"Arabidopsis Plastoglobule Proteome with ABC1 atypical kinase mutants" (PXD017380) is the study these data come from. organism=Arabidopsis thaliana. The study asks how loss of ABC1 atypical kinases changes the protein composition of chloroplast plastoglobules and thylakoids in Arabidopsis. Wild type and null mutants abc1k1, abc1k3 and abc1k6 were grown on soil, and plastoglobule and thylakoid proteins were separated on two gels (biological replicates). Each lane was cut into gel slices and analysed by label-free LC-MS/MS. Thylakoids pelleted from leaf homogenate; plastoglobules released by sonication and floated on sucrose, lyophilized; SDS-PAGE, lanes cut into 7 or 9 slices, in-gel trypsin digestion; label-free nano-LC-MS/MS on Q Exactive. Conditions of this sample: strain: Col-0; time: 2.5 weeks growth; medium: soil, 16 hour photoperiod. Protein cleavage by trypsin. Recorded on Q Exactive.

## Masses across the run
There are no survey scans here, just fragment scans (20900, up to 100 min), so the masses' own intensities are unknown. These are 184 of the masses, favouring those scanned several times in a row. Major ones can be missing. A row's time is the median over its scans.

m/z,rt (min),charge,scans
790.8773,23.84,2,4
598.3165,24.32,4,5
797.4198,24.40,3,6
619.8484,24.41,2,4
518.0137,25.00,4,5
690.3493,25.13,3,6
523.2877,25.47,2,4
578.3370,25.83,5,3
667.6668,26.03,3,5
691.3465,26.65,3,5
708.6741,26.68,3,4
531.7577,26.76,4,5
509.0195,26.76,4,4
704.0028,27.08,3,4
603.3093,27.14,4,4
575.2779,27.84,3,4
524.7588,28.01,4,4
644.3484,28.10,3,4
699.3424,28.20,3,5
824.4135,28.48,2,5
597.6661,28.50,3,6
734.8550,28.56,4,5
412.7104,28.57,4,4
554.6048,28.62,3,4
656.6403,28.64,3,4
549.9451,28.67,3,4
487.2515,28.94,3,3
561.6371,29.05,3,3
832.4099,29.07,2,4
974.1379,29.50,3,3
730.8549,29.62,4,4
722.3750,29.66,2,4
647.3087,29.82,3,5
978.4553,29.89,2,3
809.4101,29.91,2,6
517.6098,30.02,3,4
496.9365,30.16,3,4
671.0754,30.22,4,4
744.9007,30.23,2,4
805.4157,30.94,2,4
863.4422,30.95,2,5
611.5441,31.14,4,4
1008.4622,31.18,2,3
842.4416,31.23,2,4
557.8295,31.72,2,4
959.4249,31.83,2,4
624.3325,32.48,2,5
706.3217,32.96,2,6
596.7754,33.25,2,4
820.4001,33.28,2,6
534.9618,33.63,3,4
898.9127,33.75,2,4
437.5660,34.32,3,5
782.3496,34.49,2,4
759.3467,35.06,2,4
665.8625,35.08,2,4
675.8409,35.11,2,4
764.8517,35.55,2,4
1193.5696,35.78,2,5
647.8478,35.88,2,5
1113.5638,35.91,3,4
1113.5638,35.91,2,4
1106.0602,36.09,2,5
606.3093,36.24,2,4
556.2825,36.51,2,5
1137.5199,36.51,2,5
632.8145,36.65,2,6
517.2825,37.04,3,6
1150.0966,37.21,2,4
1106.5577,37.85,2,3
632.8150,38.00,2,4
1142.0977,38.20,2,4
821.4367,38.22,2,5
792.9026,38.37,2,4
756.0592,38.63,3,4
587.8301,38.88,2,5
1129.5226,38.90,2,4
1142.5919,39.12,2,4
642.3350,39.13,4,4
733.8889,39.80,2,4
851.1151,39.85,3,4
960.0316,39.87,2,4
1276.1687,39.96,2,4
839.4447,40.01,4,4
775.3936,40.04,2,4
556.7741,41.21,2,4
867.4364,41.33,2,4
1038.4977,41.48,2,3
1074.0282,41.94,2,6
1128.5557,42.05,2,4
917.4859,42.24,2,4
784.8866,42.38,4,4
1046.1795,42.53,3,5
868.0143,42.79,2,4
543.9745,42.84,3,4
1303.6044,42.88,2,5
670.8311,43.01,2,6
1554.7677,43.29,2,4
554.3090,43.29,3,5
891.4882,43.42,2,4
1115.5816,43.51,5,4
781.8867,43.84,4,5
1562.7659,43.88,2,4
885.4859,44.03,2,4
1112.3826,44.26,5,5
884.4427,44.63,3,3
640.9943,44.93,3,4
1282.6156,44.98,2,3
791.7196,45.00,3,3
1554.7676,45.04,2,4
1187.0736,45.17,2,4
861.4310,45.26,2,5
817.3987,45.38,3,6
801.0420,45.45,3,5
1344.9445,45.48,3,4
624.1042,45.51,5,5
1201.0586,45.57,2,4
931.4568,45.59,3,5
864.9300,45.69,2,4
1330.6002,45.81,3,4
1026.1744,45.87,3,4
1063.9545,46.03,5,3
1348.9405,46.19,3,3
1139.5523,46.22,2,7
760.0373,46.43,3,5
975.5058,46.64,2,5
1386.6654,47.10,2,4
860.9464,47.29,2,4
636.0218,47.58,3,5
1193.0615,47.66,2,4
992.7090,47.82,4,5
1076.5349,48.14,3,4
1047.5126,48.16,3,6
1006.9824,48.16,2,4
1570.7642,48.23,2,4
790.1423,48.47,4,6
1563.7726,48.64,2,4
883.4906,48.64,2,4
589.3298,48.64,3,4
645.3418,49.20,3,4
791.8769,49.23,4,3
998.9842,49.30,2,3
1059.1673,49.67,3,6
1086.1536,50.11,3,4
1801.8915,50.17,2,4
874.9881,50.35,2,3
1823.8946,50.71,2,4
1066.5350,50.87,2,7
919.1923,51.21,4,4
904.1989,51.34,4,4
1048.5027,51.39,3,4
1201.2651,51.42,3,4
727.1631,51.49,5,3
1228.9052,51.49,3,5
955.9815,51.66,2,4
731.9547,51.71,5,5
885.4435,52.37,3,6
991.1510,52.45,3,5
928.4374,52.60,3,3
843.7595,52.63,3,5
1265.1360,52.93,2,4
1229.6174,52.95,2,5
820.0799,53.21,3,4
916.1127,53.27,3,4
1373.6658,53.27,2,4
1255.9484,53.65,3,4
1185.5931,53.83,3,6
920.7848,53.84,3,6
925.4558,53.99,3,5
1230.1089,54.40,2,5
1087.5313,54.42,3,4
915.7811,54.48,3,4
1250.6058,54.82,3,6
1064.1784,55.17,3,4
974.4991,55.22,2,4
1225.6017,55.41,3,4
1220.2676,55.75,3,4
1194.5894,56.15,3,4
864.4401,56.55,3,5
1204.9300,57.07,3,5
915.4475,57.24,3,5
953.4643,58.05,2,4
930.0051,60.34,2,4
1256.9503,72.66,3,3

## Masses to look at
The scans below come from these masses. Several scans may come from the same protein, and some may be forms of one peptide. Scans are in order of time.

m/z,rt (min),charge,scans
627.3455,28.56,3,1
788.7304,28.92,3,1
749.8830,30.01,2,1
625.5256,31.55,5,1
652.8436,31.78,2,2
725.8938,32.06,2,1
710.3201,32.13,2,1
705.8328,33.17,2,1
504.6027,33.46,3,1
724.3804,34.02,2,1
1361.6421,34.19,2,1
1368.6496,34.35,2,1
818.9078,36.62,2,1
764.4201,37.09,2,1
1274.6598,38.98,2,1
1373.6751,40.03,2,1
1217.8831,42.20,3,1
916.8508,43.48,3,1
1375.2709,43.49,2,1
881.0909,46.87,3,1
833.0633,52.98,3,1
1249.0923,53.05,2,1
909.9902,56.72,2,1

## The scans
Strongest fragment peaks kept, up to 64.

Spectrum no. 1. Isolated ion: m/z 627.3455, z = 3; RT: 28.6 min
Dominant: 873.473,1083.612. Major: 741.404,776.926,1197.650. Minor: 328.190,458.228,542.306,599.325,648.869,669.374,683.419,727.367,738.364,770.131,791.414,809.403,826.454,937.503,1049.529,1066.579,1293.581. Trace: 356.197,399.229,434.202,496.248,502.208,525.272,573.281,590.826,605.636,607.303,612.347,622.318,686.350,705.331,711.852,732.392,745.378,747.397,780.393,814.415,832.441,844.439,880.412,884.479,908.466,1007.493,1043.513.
What it could be: {"LDVANAVNPLPKEEDKK": 0.90}
From: Superoxide dismutase [Fe] 2, chloroplastic (FSD2, Q9LU64)
Assigned peaks:
b3	328.190
int(VANA)	356.197
b4	399.229
b5-17	496.248
y9^2	542.306
y10-17^2	590.826
y10^2	599.325
y11^2	648.869
int(PKEEDK)	727.367
y13-18^2	732.392
y13^2	741.404
y14^2	776.926
b8-17	780.393
y15^2	826.454
y7	873.473
y9-17	1066.579
y9	1083.612
y10	1197.650

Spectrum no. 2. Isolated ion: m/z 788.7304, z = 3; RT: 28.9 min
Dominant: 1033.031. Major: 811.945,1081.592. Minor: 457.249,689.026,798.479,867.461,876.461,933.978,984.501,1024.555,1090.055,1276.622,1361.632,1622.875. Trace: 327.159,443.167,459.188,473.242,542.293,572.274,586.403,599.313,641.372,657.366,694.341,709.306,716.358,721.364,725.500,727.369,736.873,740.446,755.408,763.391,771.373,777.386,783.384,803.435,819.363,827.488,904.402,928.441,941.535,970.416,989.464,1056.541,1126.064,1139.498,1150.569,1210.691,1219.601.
What it could be: {"GQNPTDEPQTSKGPEPDNVLLK": 0.90}
From: Uncharacterized protein At2g46100 (O82358)
Assigned peaks:
int(PQTSK)	542.293
y5	586.403
int(PQTSKG)	599.313
y19^3	689.026
y7	798.479
y15-17^2	803.435
y15^2	811.945
y16-18^2	867.461
y16^2	876.461
y17^2	933.978
y18^2	984.501
y9	1024.555
y19^2	1033.031
y10	1081.592
y20^2	1090.055
y15	1622.875

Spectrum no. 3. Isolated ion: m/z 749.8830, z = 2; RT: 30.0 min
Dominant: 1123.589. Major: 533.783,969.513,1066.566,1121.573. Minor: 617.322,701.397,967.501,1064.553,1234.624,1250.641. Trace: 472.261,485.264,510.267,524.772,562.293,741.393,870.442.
What it could be: {"VFEGVPPPYDKVK, carrying an aluminium ion in place of three protons (+23.958 Da) at an undetermined site": 0.40}
From: Large ribosomal subunit protein uL13y (RPL13AB, Q9LRX8), if the peptide is right
Assigned peaks:
y9-18^2	524.772
y9^2	533.783
y10^2	562.293
y7	870.442
y8	967.501
y9	1066.566
y10	1123.589
y11-18	1234.624

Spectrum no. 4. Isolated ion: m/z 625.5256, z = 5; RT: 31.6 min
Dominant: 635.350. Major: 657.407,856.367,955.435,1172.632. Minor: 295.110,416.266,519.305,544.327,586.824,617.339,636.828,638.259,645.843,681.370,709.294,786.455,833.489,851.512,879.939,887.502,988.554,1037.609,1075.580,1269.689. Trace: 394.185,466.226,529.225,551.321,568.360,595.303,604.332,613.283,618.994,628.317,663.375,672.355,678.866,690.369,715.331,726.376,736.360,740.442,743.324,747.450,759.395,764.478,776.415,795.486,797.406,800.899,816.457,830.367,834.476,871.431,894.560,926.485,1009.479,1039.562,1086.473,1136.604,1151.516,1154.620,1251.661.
What it could be: {"QLKPTPVSPDGSTAVDSSSPPSTTELQIQR": 0.90}
From: AT3g61870/F21F14_40 (F21F14.40, Q9M277)
Assigned peaks:
y3	416.266
y4	544.327
b5-17	551.321
y10^2	586.824
b12^2	604.332
y11^2	635.350
b13-18^2	645.843
y5	657.407
y12^2	678.866
b14-18^2	681.370
b14^2	690.369
b7-17	747.450
b7	764.478
y6	786.455
b16^2	797.406
b8-18	833.489
b8-17	834.476
b8	851.512
y7	887.502
y8	988.554
y9	1075.580
y10-18	1154.620
y10	1172.632
y11	1269.689

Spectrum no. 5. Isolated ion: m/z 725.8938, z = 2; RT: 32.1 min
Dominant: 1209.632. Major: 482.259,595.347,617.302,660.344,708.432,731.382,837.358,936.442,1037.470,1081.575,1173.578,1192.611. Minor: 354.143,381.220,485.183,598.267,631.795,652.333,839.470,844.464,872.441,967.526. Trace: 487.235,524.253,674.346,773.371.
What it could be: {"IQQNQMLITYAK": 0.99}
From: U1 small nuclear ribonucleoprotein A (U1A, Q39244)
Assigned peaks:
y4	482.259
int(NQML)	487.235
y5	595.347
y11-18^2	660.344
y6	708.432
y7	839.470
y8	967.526
y9	1081.575
y10-17	1192.611
y10	1209.632

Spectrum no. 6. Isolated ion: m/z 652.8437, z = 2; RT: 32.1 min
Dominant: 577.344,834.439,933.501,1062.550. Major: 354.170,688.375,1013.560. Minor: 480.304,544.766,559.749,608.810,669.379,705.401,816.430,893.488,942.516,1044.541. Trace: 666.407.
What it could be: {"EIEVEQPYGLK": 0.99}
From: Protein MET1, chloroplastic (MET1, Q94BS2)
Assigned peaks:
b3-18	354.170
y5	577.344
y6-17	688.375
y6	705.401
y7-18	816.430
y7	834.439
y8	933.501
y9-18	1044.541
y9	1062.550

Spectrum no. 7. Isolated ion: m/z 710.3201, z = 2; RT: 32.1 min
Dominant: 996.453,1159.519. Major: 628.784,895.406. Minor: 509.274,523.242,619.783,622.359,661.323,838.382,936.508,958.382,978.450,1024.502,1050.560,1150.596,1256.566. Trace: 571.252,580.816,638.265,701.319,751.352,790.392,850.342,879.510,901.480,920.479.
What it could be: {"YPYTGSLDC(+71.04)AMK": 0.70}
From: Mitochondrial dicarboxylate/tricarboxylate transporter DTC (DTC, Q9C5M0), if the peptide is right
Assigned peaks:
y4	523.242
y10-18^2	571.252
y11-18^2	619.783
y11^2	628.784
y5	638.265
parent-18^2	701.319
y6	751.352
y7	838.382
y8	895.406
y9-18	978.450
y9	996.453
y10	1159.519
y11	1256.566

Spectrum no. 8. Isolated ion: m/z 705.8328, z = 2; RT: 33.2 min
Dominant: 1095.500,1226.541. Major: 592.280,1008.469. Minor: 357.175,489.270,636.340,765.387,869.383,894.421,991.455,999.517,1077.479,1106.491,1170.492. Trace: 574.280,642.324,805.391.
What it could be: {"AIMSNEEFDNLK": 0.99}
From: PGR5-like protein 1A, chloroplastic (PGRL1A, Q8H112) (or a close relative)
Assigned peaks:
y4	489.270
y5	636.340
y6	765.387
y7	894.421
y8	1008.469
y9	1095.500
y10	1226.541

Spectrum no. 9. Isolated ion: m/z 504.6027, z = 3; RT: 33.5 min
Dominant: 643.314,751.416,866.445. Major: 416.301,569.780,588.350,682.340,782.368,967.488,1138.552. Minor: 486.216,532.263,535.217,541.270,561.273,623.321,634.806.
What it could be: {"LLFGNTDYGDLRK": 0.99}
From: Probable bifunctional methylthioribulose-1-phosphate dehydratase/enolase-phosphatase E1 (At5g53850, Q9FN41)
Assigned peaks:
y3	416.301
y9-18^2	532.263
y9^2	541.270
y10-17^2	561.273
y10^2	569.780
y5	588.350
y11-17^2	634.806
y11^2	643.314
y6	751.416
y7	866.445
y8	967.488
y10	1138.552

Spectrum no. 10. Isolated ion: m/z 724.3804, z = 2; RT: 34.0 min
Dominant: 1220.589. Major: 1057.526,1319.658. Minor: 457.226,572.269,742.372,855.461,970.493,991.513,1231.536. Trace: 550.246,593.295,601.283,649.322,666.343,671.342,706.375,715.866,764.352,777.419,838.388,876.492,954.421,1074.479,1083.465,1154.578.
What it could be: {"KVYSDLAVDYFK": 0.99}
From: PGR5-like protein 1A, chloroplastic (PGRL1A, Q8H112)
Assigned peaks:
y4	572.269
b5	593.295
y5	671.342
b6	706.375
parent-17^2	715.866
y6	742.372
b7	777.419
y7	855.461
b8	876.492
y8	970.493
b9	991.513
y9	1057.526
b10	1154.578
y10	1220.589
y11	1319.658

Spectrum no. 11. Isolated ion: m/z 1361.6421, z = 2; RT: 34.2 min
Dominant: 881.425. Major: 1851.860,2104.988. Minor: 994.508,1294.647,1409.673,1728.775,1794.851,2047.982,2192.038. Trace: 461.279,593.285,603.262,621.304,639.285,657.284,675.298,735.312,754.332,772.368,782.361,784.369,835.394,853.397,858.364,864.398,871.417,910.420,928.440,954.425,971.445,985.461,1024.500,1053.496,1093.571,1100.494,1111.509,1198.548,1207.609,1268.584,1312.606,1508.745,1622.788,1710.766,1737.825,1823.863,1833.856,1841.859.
What it could be: {"ATTEQSGPVGGDNVDSNVLPYC(+57.02)SINK": 0.99}
From: PGR5-like protein 1A, chloroplastic (PGRL1A, Q8H112)
Assigned peaks:
y4	461.279
y5	621.304
b7-18	657.284
b7	675.298
int(PYC(+57.02)SIN)	735.312
b8-18	754.332
y6	784.369
y7-17	864.398
b9	871.417
y7	881.425
b10-18	910.420
b10	928.440
b11	985.461
y8	994.508
y19^2	1024.500
y9	1093.571
b12	1100.494
y10	1207.609
y11	1294.647
y12	1409.673
y13	1508.745
y14	1622.788
b18-18	1710.766
b18	1728.775
y15	1737.825
y16	1794.851
b19-18	1823.863
y17-18	1833.856
b19	1841.859
y17	1851.860
y19	2047.982
y20	2104.988
y21	2192.038

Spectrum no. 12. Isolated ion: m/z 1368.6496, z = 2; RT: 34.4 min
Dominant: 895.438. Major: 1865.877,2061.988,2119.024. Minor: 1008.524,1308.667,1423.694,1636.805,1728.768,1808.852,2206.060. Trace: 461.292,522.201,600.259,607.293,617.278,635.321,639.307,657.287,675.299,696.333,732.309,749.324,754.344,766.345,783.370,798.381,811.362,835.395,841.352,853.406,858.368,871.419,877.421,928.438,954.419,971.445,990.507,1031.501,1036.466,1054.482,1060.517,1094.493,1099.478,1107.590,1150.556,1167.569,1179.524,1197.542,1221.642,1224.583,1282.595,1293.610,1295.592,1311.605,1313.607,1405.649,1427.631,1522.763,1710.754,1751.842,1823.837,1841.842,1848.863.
Compared with scan 11, the neutral mass is about 14.01 Da heavier. The peaks in common include scan 11's b7, b9, b10, b18 and b19. Shifted by that mass: that scan's y5 to 635.321, y6 to 798.381, y7 to 895.438, y8 to 1008.524, y9 to 1107.590.
What it could be: {"ATTEQSGPVGGDNVDSNVLPYC(+71.04)SINK": 0.70}
From: PGR5-like protein 1A, chloroplastic (PGRL1A, Q8H112), if the peptide is right
Assigned peaks:
int(PYC(+71.04)S)	522.201
b6-18	600.259
y5	635.321
b7-18	657.287
b7	675.299
b8-18	754.344
y6	798.381
b9-18	853.406
b9	871.419
y7-18	877.421
y7	895.438
b10	928.438
y8-18	990.507
y8	1008.524
y19^2	1031.501
y9	1107.590
y22^2	1167.569
y10	1221.642
y24^2	1282.595
b14-18	1295.592
y11	1308.667
b14	1313.607
y12	1423.694
y13	1522.763
y14	1636.805
b18-18	1710.754
b18	1728.768
y15	1751.842
y16	1808.852
b19-18	1823.837
b19	1841.842
y17-17	1848.863
y17	1865.877
y19	2061.988
y20	2119.024
y21	2206.060

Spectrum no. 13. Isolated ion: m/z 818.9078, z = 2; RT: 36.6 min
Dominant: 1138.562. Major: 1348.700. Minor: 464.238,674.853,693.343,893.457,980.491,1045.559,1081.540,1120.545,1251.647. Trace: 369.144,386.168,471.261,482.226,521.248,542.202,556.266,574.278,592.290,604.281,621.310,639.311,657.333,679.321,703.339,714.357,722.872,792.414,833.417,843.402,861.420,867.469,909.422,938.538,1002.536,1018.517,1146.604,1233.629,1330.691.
What it could be: {"SSNPLGTSTVTQWMK": 0.99}
From: Protein CHAPERONE-LIKE PROTEIN OF POR1, chloroplastic (AN1_LOCUS8468, A0A654EUN3)
Assigned peaks:
b4-17	369.144
b4	386.168
y3	464.238
b5-17	482.226
y4	592.290
b7-18	639.311
y12^2	674.853
y5	693.343
y13-18^2	722.872
y6	792.414
y7	893.457
y8	980.491
y9	1081.540
y10-18	1120.545
y10	1138.562
y11-18	1233.629
y11	1251.647
y12-18	1330.691
y12	1348.700

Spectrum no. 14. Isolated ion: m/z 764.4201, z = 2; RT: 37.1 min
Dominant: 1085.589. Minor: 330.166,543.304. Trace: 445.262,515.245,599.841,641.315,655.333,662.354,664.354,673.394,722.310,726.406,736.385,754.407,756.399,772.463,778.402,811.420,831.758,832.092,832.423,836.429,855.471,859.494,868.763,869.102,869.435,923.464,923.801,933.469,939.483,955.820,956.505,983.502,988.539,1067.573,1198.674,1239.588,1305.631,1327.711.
What it could be: {"SIEIPESVEVLGQK": 0.99}
From: Probable plastid-lipid-associated protein 1, chloroplastic (PAP1, O81439)
Assigned peaks:
b3	330.166
y10^2	543.304
y11^2	599.841
int(PESVEV)	641.315
y12^2	664.354
y6	673.394
y7	772.463
y8	859.494
y9	988.539
y10-18	1067.573
y10	1085.589
y11	1198.674
y12	1327.711

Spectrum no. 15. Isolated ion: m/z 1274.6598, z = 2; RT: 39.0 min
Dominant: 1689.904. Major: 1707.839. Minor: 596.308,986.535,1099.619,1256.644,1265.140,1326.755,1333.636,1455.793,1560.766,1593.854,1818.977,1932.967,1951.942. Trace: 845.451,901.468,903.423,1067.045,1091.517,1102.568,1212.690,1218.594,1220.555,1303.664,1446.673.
What it could be: unidentified

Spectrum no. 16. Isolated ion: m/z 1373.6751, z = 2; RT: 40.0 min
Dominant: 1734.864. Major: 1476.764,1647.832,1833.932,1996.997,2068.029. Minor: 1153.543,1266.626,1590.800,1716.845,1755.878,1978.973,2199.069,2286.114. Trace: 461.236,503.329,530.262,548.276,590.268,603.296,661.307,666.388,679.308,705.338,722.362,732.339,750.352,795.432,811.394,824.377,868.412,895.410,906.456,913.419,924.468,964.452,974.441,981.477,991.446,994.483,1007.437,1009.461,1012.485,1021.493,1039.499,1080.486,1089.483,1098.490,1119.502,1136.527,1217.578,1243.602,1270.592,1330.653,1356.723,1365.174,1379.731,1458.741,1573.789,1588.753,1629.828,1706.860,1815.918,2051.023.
What it could be: {"FLEASMAYVSGNPILNDEEYDKLK": 0.99}
From: PGR5-like protein 1A, chloroplastic (PGRL1A, Q8H112)
Assigned peaks:
b4	461.236
y4	503.329
b5-18	530.262
b5	548.276
b6-18	661.307
y5	666.388
b6	679.308
a7	722.362
b7-18	732.339
b7	750.352
y6	795.432
b8-18	895.410
y7-18	906.456
b8	913.419
y7	924.468
b9-18	994.483
b9	1012.485
y8-18	1021.493
y8	1039.499
y9-17	1136.527
y9	1153.543
y22^2	1243.602
y10	1266.626
b12	1270.592
parent-17^2	1365.174
y11	1379.731
y12-18	1458.741
y12	1476.764
y13-17	1573.789
y13	1590.800
y14-18	1629.828
y14	1647.832
y15-18	1716.845
y15	1734.864
y16-18	1815.918
y16	1833.932
y17-18	1978.973
y17	1996.997
y18-17	2051.023
y18	2068.029
y19	2199.069
y20	2286.114

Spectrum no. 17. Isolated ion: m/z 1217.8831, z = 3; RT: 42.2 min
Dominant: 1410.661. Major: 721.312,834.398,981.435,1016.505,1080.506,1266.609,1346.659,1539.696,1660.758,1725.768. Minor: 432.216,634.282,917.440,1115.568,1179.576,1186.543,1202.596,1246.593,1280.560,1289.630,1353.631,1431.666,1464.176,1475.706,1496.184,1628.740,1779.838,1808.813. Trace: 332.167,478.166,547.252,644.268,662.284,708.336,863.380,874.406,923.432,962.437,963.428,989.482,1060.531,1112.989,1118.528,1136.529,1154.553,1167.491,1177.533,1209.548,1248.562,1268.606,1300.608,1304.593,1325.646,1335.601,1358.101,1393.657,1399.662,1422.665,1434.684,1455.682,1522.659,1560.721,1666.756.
What it could be: {"AIM(+15.99)SNEEFDNLKEELMWEGSSVVM(+31.99)LSSDEQR": 0.15, "AIM(+15.99)SNEEFDNLKEELMW(+31.99)EGSSVVMLSSDEQR": 0.15, "AIM(+15.99)SNEEFDNLKEELM(+31.99)WEGSSVVMLSSDEQR": 0.10}
The fragments leave the site open.
From: PGR5-like protein 1A, chloroplastic (PGRL1A, Q8H112) (or a close relative), if the peptide is right
Assigned peaks (top candidate):
b3	332.167
y3	432.216
int(M(+15.99)SNE)	478.166
y4	547.252
y5	634.282
b6-18	644.268
b6	662.284
y6	721.312
y7	834.398
b8-64	874.406
b10	1167.491
y10-18	1177.533
y20^2	1186.543
b11	1280.560
y24-17^2	1422.665
y28^2	1660.758
b14	1666.756
y29-17^2	1725.768
b15	1779.838

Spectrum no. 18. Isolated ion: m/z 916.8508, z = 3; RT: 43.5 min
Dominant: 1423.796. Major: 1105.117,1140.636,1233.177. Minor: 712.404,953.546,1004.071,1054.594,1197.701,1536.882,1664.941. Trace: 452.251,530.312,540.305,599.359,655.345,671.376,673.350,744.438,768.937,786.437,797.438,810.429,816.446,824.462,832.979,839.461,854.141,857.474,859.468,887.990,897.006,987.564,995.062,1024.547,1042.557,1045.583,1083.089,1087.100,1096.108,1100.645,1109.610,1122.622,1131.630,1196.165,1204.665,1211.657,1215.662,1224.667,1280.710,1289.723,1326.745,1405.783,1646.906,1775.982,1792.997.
What it could be: {"GLLGQATTTLQQLPEPIKDTLANGLR": 0.99}
From: Probable plastid-lipid-associated protein 9, chloroplastic (PAP9, Q9M2P7)
Assigned peaks:
b5-17	452.251
y5	530.312
y11^2	599.359
y13^2	712.404
y7	744.438
y14^2	768.937
y15-17^2	824.462
y15^2	832.979
y8	859.468
y16-18^2	887.990
y16^2	897.006
y17^2	953.546
y9	987.564
y18-18^2	995.062
y18^2	1004.071
y19-18^2	1045.583
y19^2	1054.594
y20-18^2	1096.108
y10	1100.645
y20^2	1105.117
y21-18^2	1131.630
y21^2	1140.636
y11	1197.701
y22^2	1204.665
y23-17^2	1224.667
y23^2	1233.177
y24-18^2	1280.710
y24^2	1289.723
y12	1326.745
b14-17	1405.783
y13	1423.796
y14	1536.882
y15	1664.941
y16-17	1775.982
y16	1792.997

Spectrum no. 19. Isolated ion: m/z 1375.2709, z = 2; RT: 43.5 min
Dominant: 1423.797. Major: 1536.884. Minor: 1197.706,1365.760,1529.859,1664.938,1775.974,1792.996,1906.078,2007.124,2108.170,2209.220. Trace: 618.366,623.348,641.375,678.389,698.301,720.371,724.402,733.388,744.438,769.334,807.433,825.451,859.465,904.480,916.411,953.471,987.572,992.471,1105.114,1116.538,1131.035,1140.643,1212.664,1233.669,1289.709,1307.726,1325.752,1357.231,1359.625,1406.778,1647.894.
What it could be: {"GLLGQATTTLQQLPEPIKDTLANGLR picked at isotope +1": 0.99}
From: Probable plastid-lipid-associated protein 9, chloroplastic (PAP9, Q9M2P7)
Assigned peaks:
b7-18	623.348
b8-18	724.402
y7	744.438
b9-18	825.451
y8	859.465
y9	987.572
y20^2	1105.114
y21^2	1140.643
y11	1197.706
b12	1212.664
y24^2	1289.709
b13-18	1307.726
b13	1325.752
parent-18^2	1365.760
y13-17	1406.778
y13	1423.797
y14	1536.884
y15-17	1647.894
y15	1664.938
y16-17	1775.974
y16	1792.996
y17	1906.078
y18	2007.124
y19	2108.170
y20	2209.220

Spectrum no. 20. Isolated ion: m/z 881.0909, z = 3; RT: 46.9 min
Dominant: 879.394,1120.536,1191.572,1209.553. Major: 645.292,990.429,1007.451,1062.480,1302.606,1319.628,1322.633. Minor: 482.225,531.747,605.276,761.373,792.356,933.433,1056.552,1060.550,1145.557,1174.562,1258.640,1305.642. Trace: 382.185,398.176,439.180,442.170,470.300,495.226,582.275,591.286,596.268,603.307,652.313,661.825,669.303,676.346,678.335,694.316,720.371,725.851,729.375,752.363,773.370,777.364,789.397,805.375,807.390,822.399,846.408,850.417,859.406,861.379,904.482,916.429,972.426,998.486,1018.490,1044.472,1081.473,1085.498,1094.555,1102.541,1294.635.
What it could be: {"KTIGEM(+15.99)EQEFLQALQSFYYDGK": 0.99}
From: PGR5-like protein 1A, chloroplastic (PGRL1A, Q8H112)
Assigned peaks:
y4	482.225
y8-18^2	495.226
b9^2	531.747
b10-18^2	596.268
b10^2	605.276
y5	645.292
b11^2	661.825
b6	676.346
b12^2	725.851
b13-18^2	752.363
b13^2	761.373
y6	792.356
b7	805.375
y14-17^2	846.408
y7-18	861.379
y7	879.394
b8	933.433
y8-17	990.429
b9-64	998.486
y8	1007.451
b9-18	1044.472
b9	1062.480
y9-18	1102.541
y9	1120.536
b10-64	1145.557
y10-17	1174.562
y10	1191.572
b10	1209.553
b11-64	1258.640
a11	1294.635
y11-17	1302.606
y11	1319.628
b11	1322.633

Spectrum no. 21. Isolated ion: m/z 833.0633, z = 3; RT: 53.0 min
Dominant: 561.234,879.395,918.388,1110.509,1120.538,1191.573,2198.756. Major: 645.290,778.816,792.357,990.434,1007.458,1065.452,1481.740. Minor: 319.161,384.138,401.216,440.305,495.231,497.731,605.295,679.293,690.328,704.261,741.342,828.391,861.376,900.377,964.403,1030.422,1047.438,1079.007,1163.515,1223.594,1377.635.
Relative to scan 20, the neutral mass is about 144.08 Da lighter. The peaks in common include scan 20's y5, y6, y7, y8, y9 and y10. Moved by the same mass: scan 20's b9 to 918.388 (b8 here), b10 to 1065.452 (b9 here).
What it could be: {"TIGEMEQEFLQALQSFYYDGK": 0.90}
From: PGR5-like protein 1A, chloroplastic (PGRL1A, Q8H112)
Assigned peaks:
y3	319.161
y8-18^2	495.231
int(SFYY)	561.234
y5	645.290
y6	792.357
y7-18	861.376
y7	879.395
b8-18	900.377
b8	918.388
y8-17	990.434
y8	1007.458
b9-18	1047.438
b9	1065.452
y9	1120.538
y10	1191.573
b12	1377.635

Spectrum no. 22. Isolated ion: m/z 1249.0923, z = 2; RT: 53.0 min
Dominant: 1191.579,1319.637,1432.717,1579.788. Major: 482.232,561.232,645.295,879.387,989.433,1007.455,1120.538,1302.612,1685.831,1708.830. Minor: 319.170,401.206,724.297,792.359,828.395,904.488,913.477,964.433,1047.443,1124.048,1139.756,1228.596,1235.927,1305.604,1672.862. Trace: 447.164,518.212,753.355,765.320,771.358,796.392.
The same neutral mass as scan 21, in a different charge state and at about the same time. The peaks in common include scan 21's y5, y6, y7, y8, y9 and y10.
What it could be: {"TIGEMEQEFLQALQSFYYDGK": 0.99}
From: PGR5-like protein 1A, chloroplastic (PGRL1A, Q8H112)
Assigned peaks:
b4	401.206
y4	482.232
y5	645.295
y6	792.359
y7	879.387
y8-18	989.433
y8	1007.455
b9-18	1047.443
y9	1120.538
y10	1191.579
y11-17	1302.612
y11	1319.637
y12	1432.717
y13	1579.788
y14	1708.830

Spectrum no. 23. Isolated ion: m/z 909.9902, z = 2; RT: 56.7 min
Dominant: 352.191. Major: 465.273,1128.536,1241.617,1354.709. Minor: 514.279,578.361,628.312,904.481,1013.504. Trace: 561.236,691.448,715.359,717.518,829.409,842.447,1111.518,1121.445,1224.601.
What it could be: {"LLHTILQYVERATDF": 0.60}
From: Nucleoporin (AXX17_At4g44080, A0A178UWW7), if the peptide is right
Assigned peaks:
b4	465.273
b5	578.361
b6	691.448
y9-17	1111.518
y9	1128.536
y10-17	1224.601
y10	1241.617
y11	1354.709

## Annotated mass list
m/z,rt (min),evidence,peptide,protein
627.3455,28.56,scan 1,LDVANAVNPLPKEEDKK,FSD2
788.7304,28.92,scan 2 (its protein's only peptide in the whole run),GQNPTDEPQTSKGPEPDNVLLK,Uncharacterized protein At2g46100 (O82358) (rests on one peptide)
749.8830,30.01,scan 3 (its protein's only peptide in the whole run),"VFEGVPPPYDKVK and an aluminium ion in place of three protons (+23.958 Da), position not fixed by the fragments (only a guess)","RPL13AB, if the peptide is right (rests on one peptide)"
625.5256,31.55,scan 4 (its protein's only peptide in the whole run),QLKPTPVSPDGSTAVDSSSPPSTTELQIQR,F21F14.40 (rests on one peptide)
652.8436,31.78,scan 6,EIEVEQPYGLK,MET1
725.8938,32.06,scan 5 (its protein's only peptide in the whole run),IQQNQMLITYAK,U1A (rests on one peptide)
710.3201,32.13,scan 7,YPYTGSLDC(+71.04)AMK (uncertain),"DTC, if the peptide is right"
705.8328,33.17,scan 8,AIMSNEEFDNLK,PGRL1A (or a close relative)
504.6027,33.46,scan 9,LLFGNTDYGDLRK,At5g53850
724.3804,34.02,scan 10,KVYSDLAVDYFK,PGRL1A
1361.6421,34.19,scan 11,ATTEQSGPVGGDNVDSNVLPYC(+57.02)SINK,PGRL1A
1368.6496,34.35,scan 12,ATTEQSGPVGGDNVDSNVLPYC(+71.04)SINK (uncertain),"PGRL1A, if the peptide is right"
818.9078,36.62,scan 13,SSNPLGTSTVTQWMK,"Protein CHAPERONE-LIKE PROTEIN OF POR1, chloroplastic (A0A654EUN3)"
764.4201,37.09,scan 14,SIEIPESVEVLGQK,PAP1
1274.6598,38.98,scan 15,unknown,-
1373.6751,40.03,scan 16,FLEASMAYVSGNPILNDEEYDKLK,PGRL1A
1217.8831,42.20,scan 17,AIM(+15.99)SNEEFDNLKEELMWEGSSVVM(+31.99)LSSDEQR (only a guess),"PGRL1A (or a close relative), if the peptide is right"
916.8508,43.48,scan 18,GLLGQATTTLQQLPEPIKDTLANGLR,PAP9
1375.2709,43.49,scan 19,GLLGQATTTLQQLPEPIKDTLANGLR picked at isotope +1,PAP9
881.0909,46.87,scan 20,KTIGEM(+15.99)EQEFLQALQSFYYDGK,PGRL1A
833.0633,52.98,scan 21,TIGEMEQEFLQALQSFYYDGK,PGRL1A
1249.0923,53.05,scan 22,TIGEMEQEFLQALQSFYYDGK,PGRL1A
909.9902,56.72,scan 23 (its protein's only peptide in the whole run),LLHTILQYVERATDF (uncertain),"Nucleoporin (A0A178UWW7), if the peptide is right (rests on one peptide)"

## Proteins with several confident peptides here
- Scans 8, 10, 11, 16, 20, 21 and 22: 6 peptides of PGR5-like protein 1A, chloroplastic (PGRL1A, Q8H112). These scans cover residues 61-86, 90-123, 143-166 and 189-200 of its 324 residues. 1 of the peptides could also come from a close relative. Scans 12 and 17 may belong here too.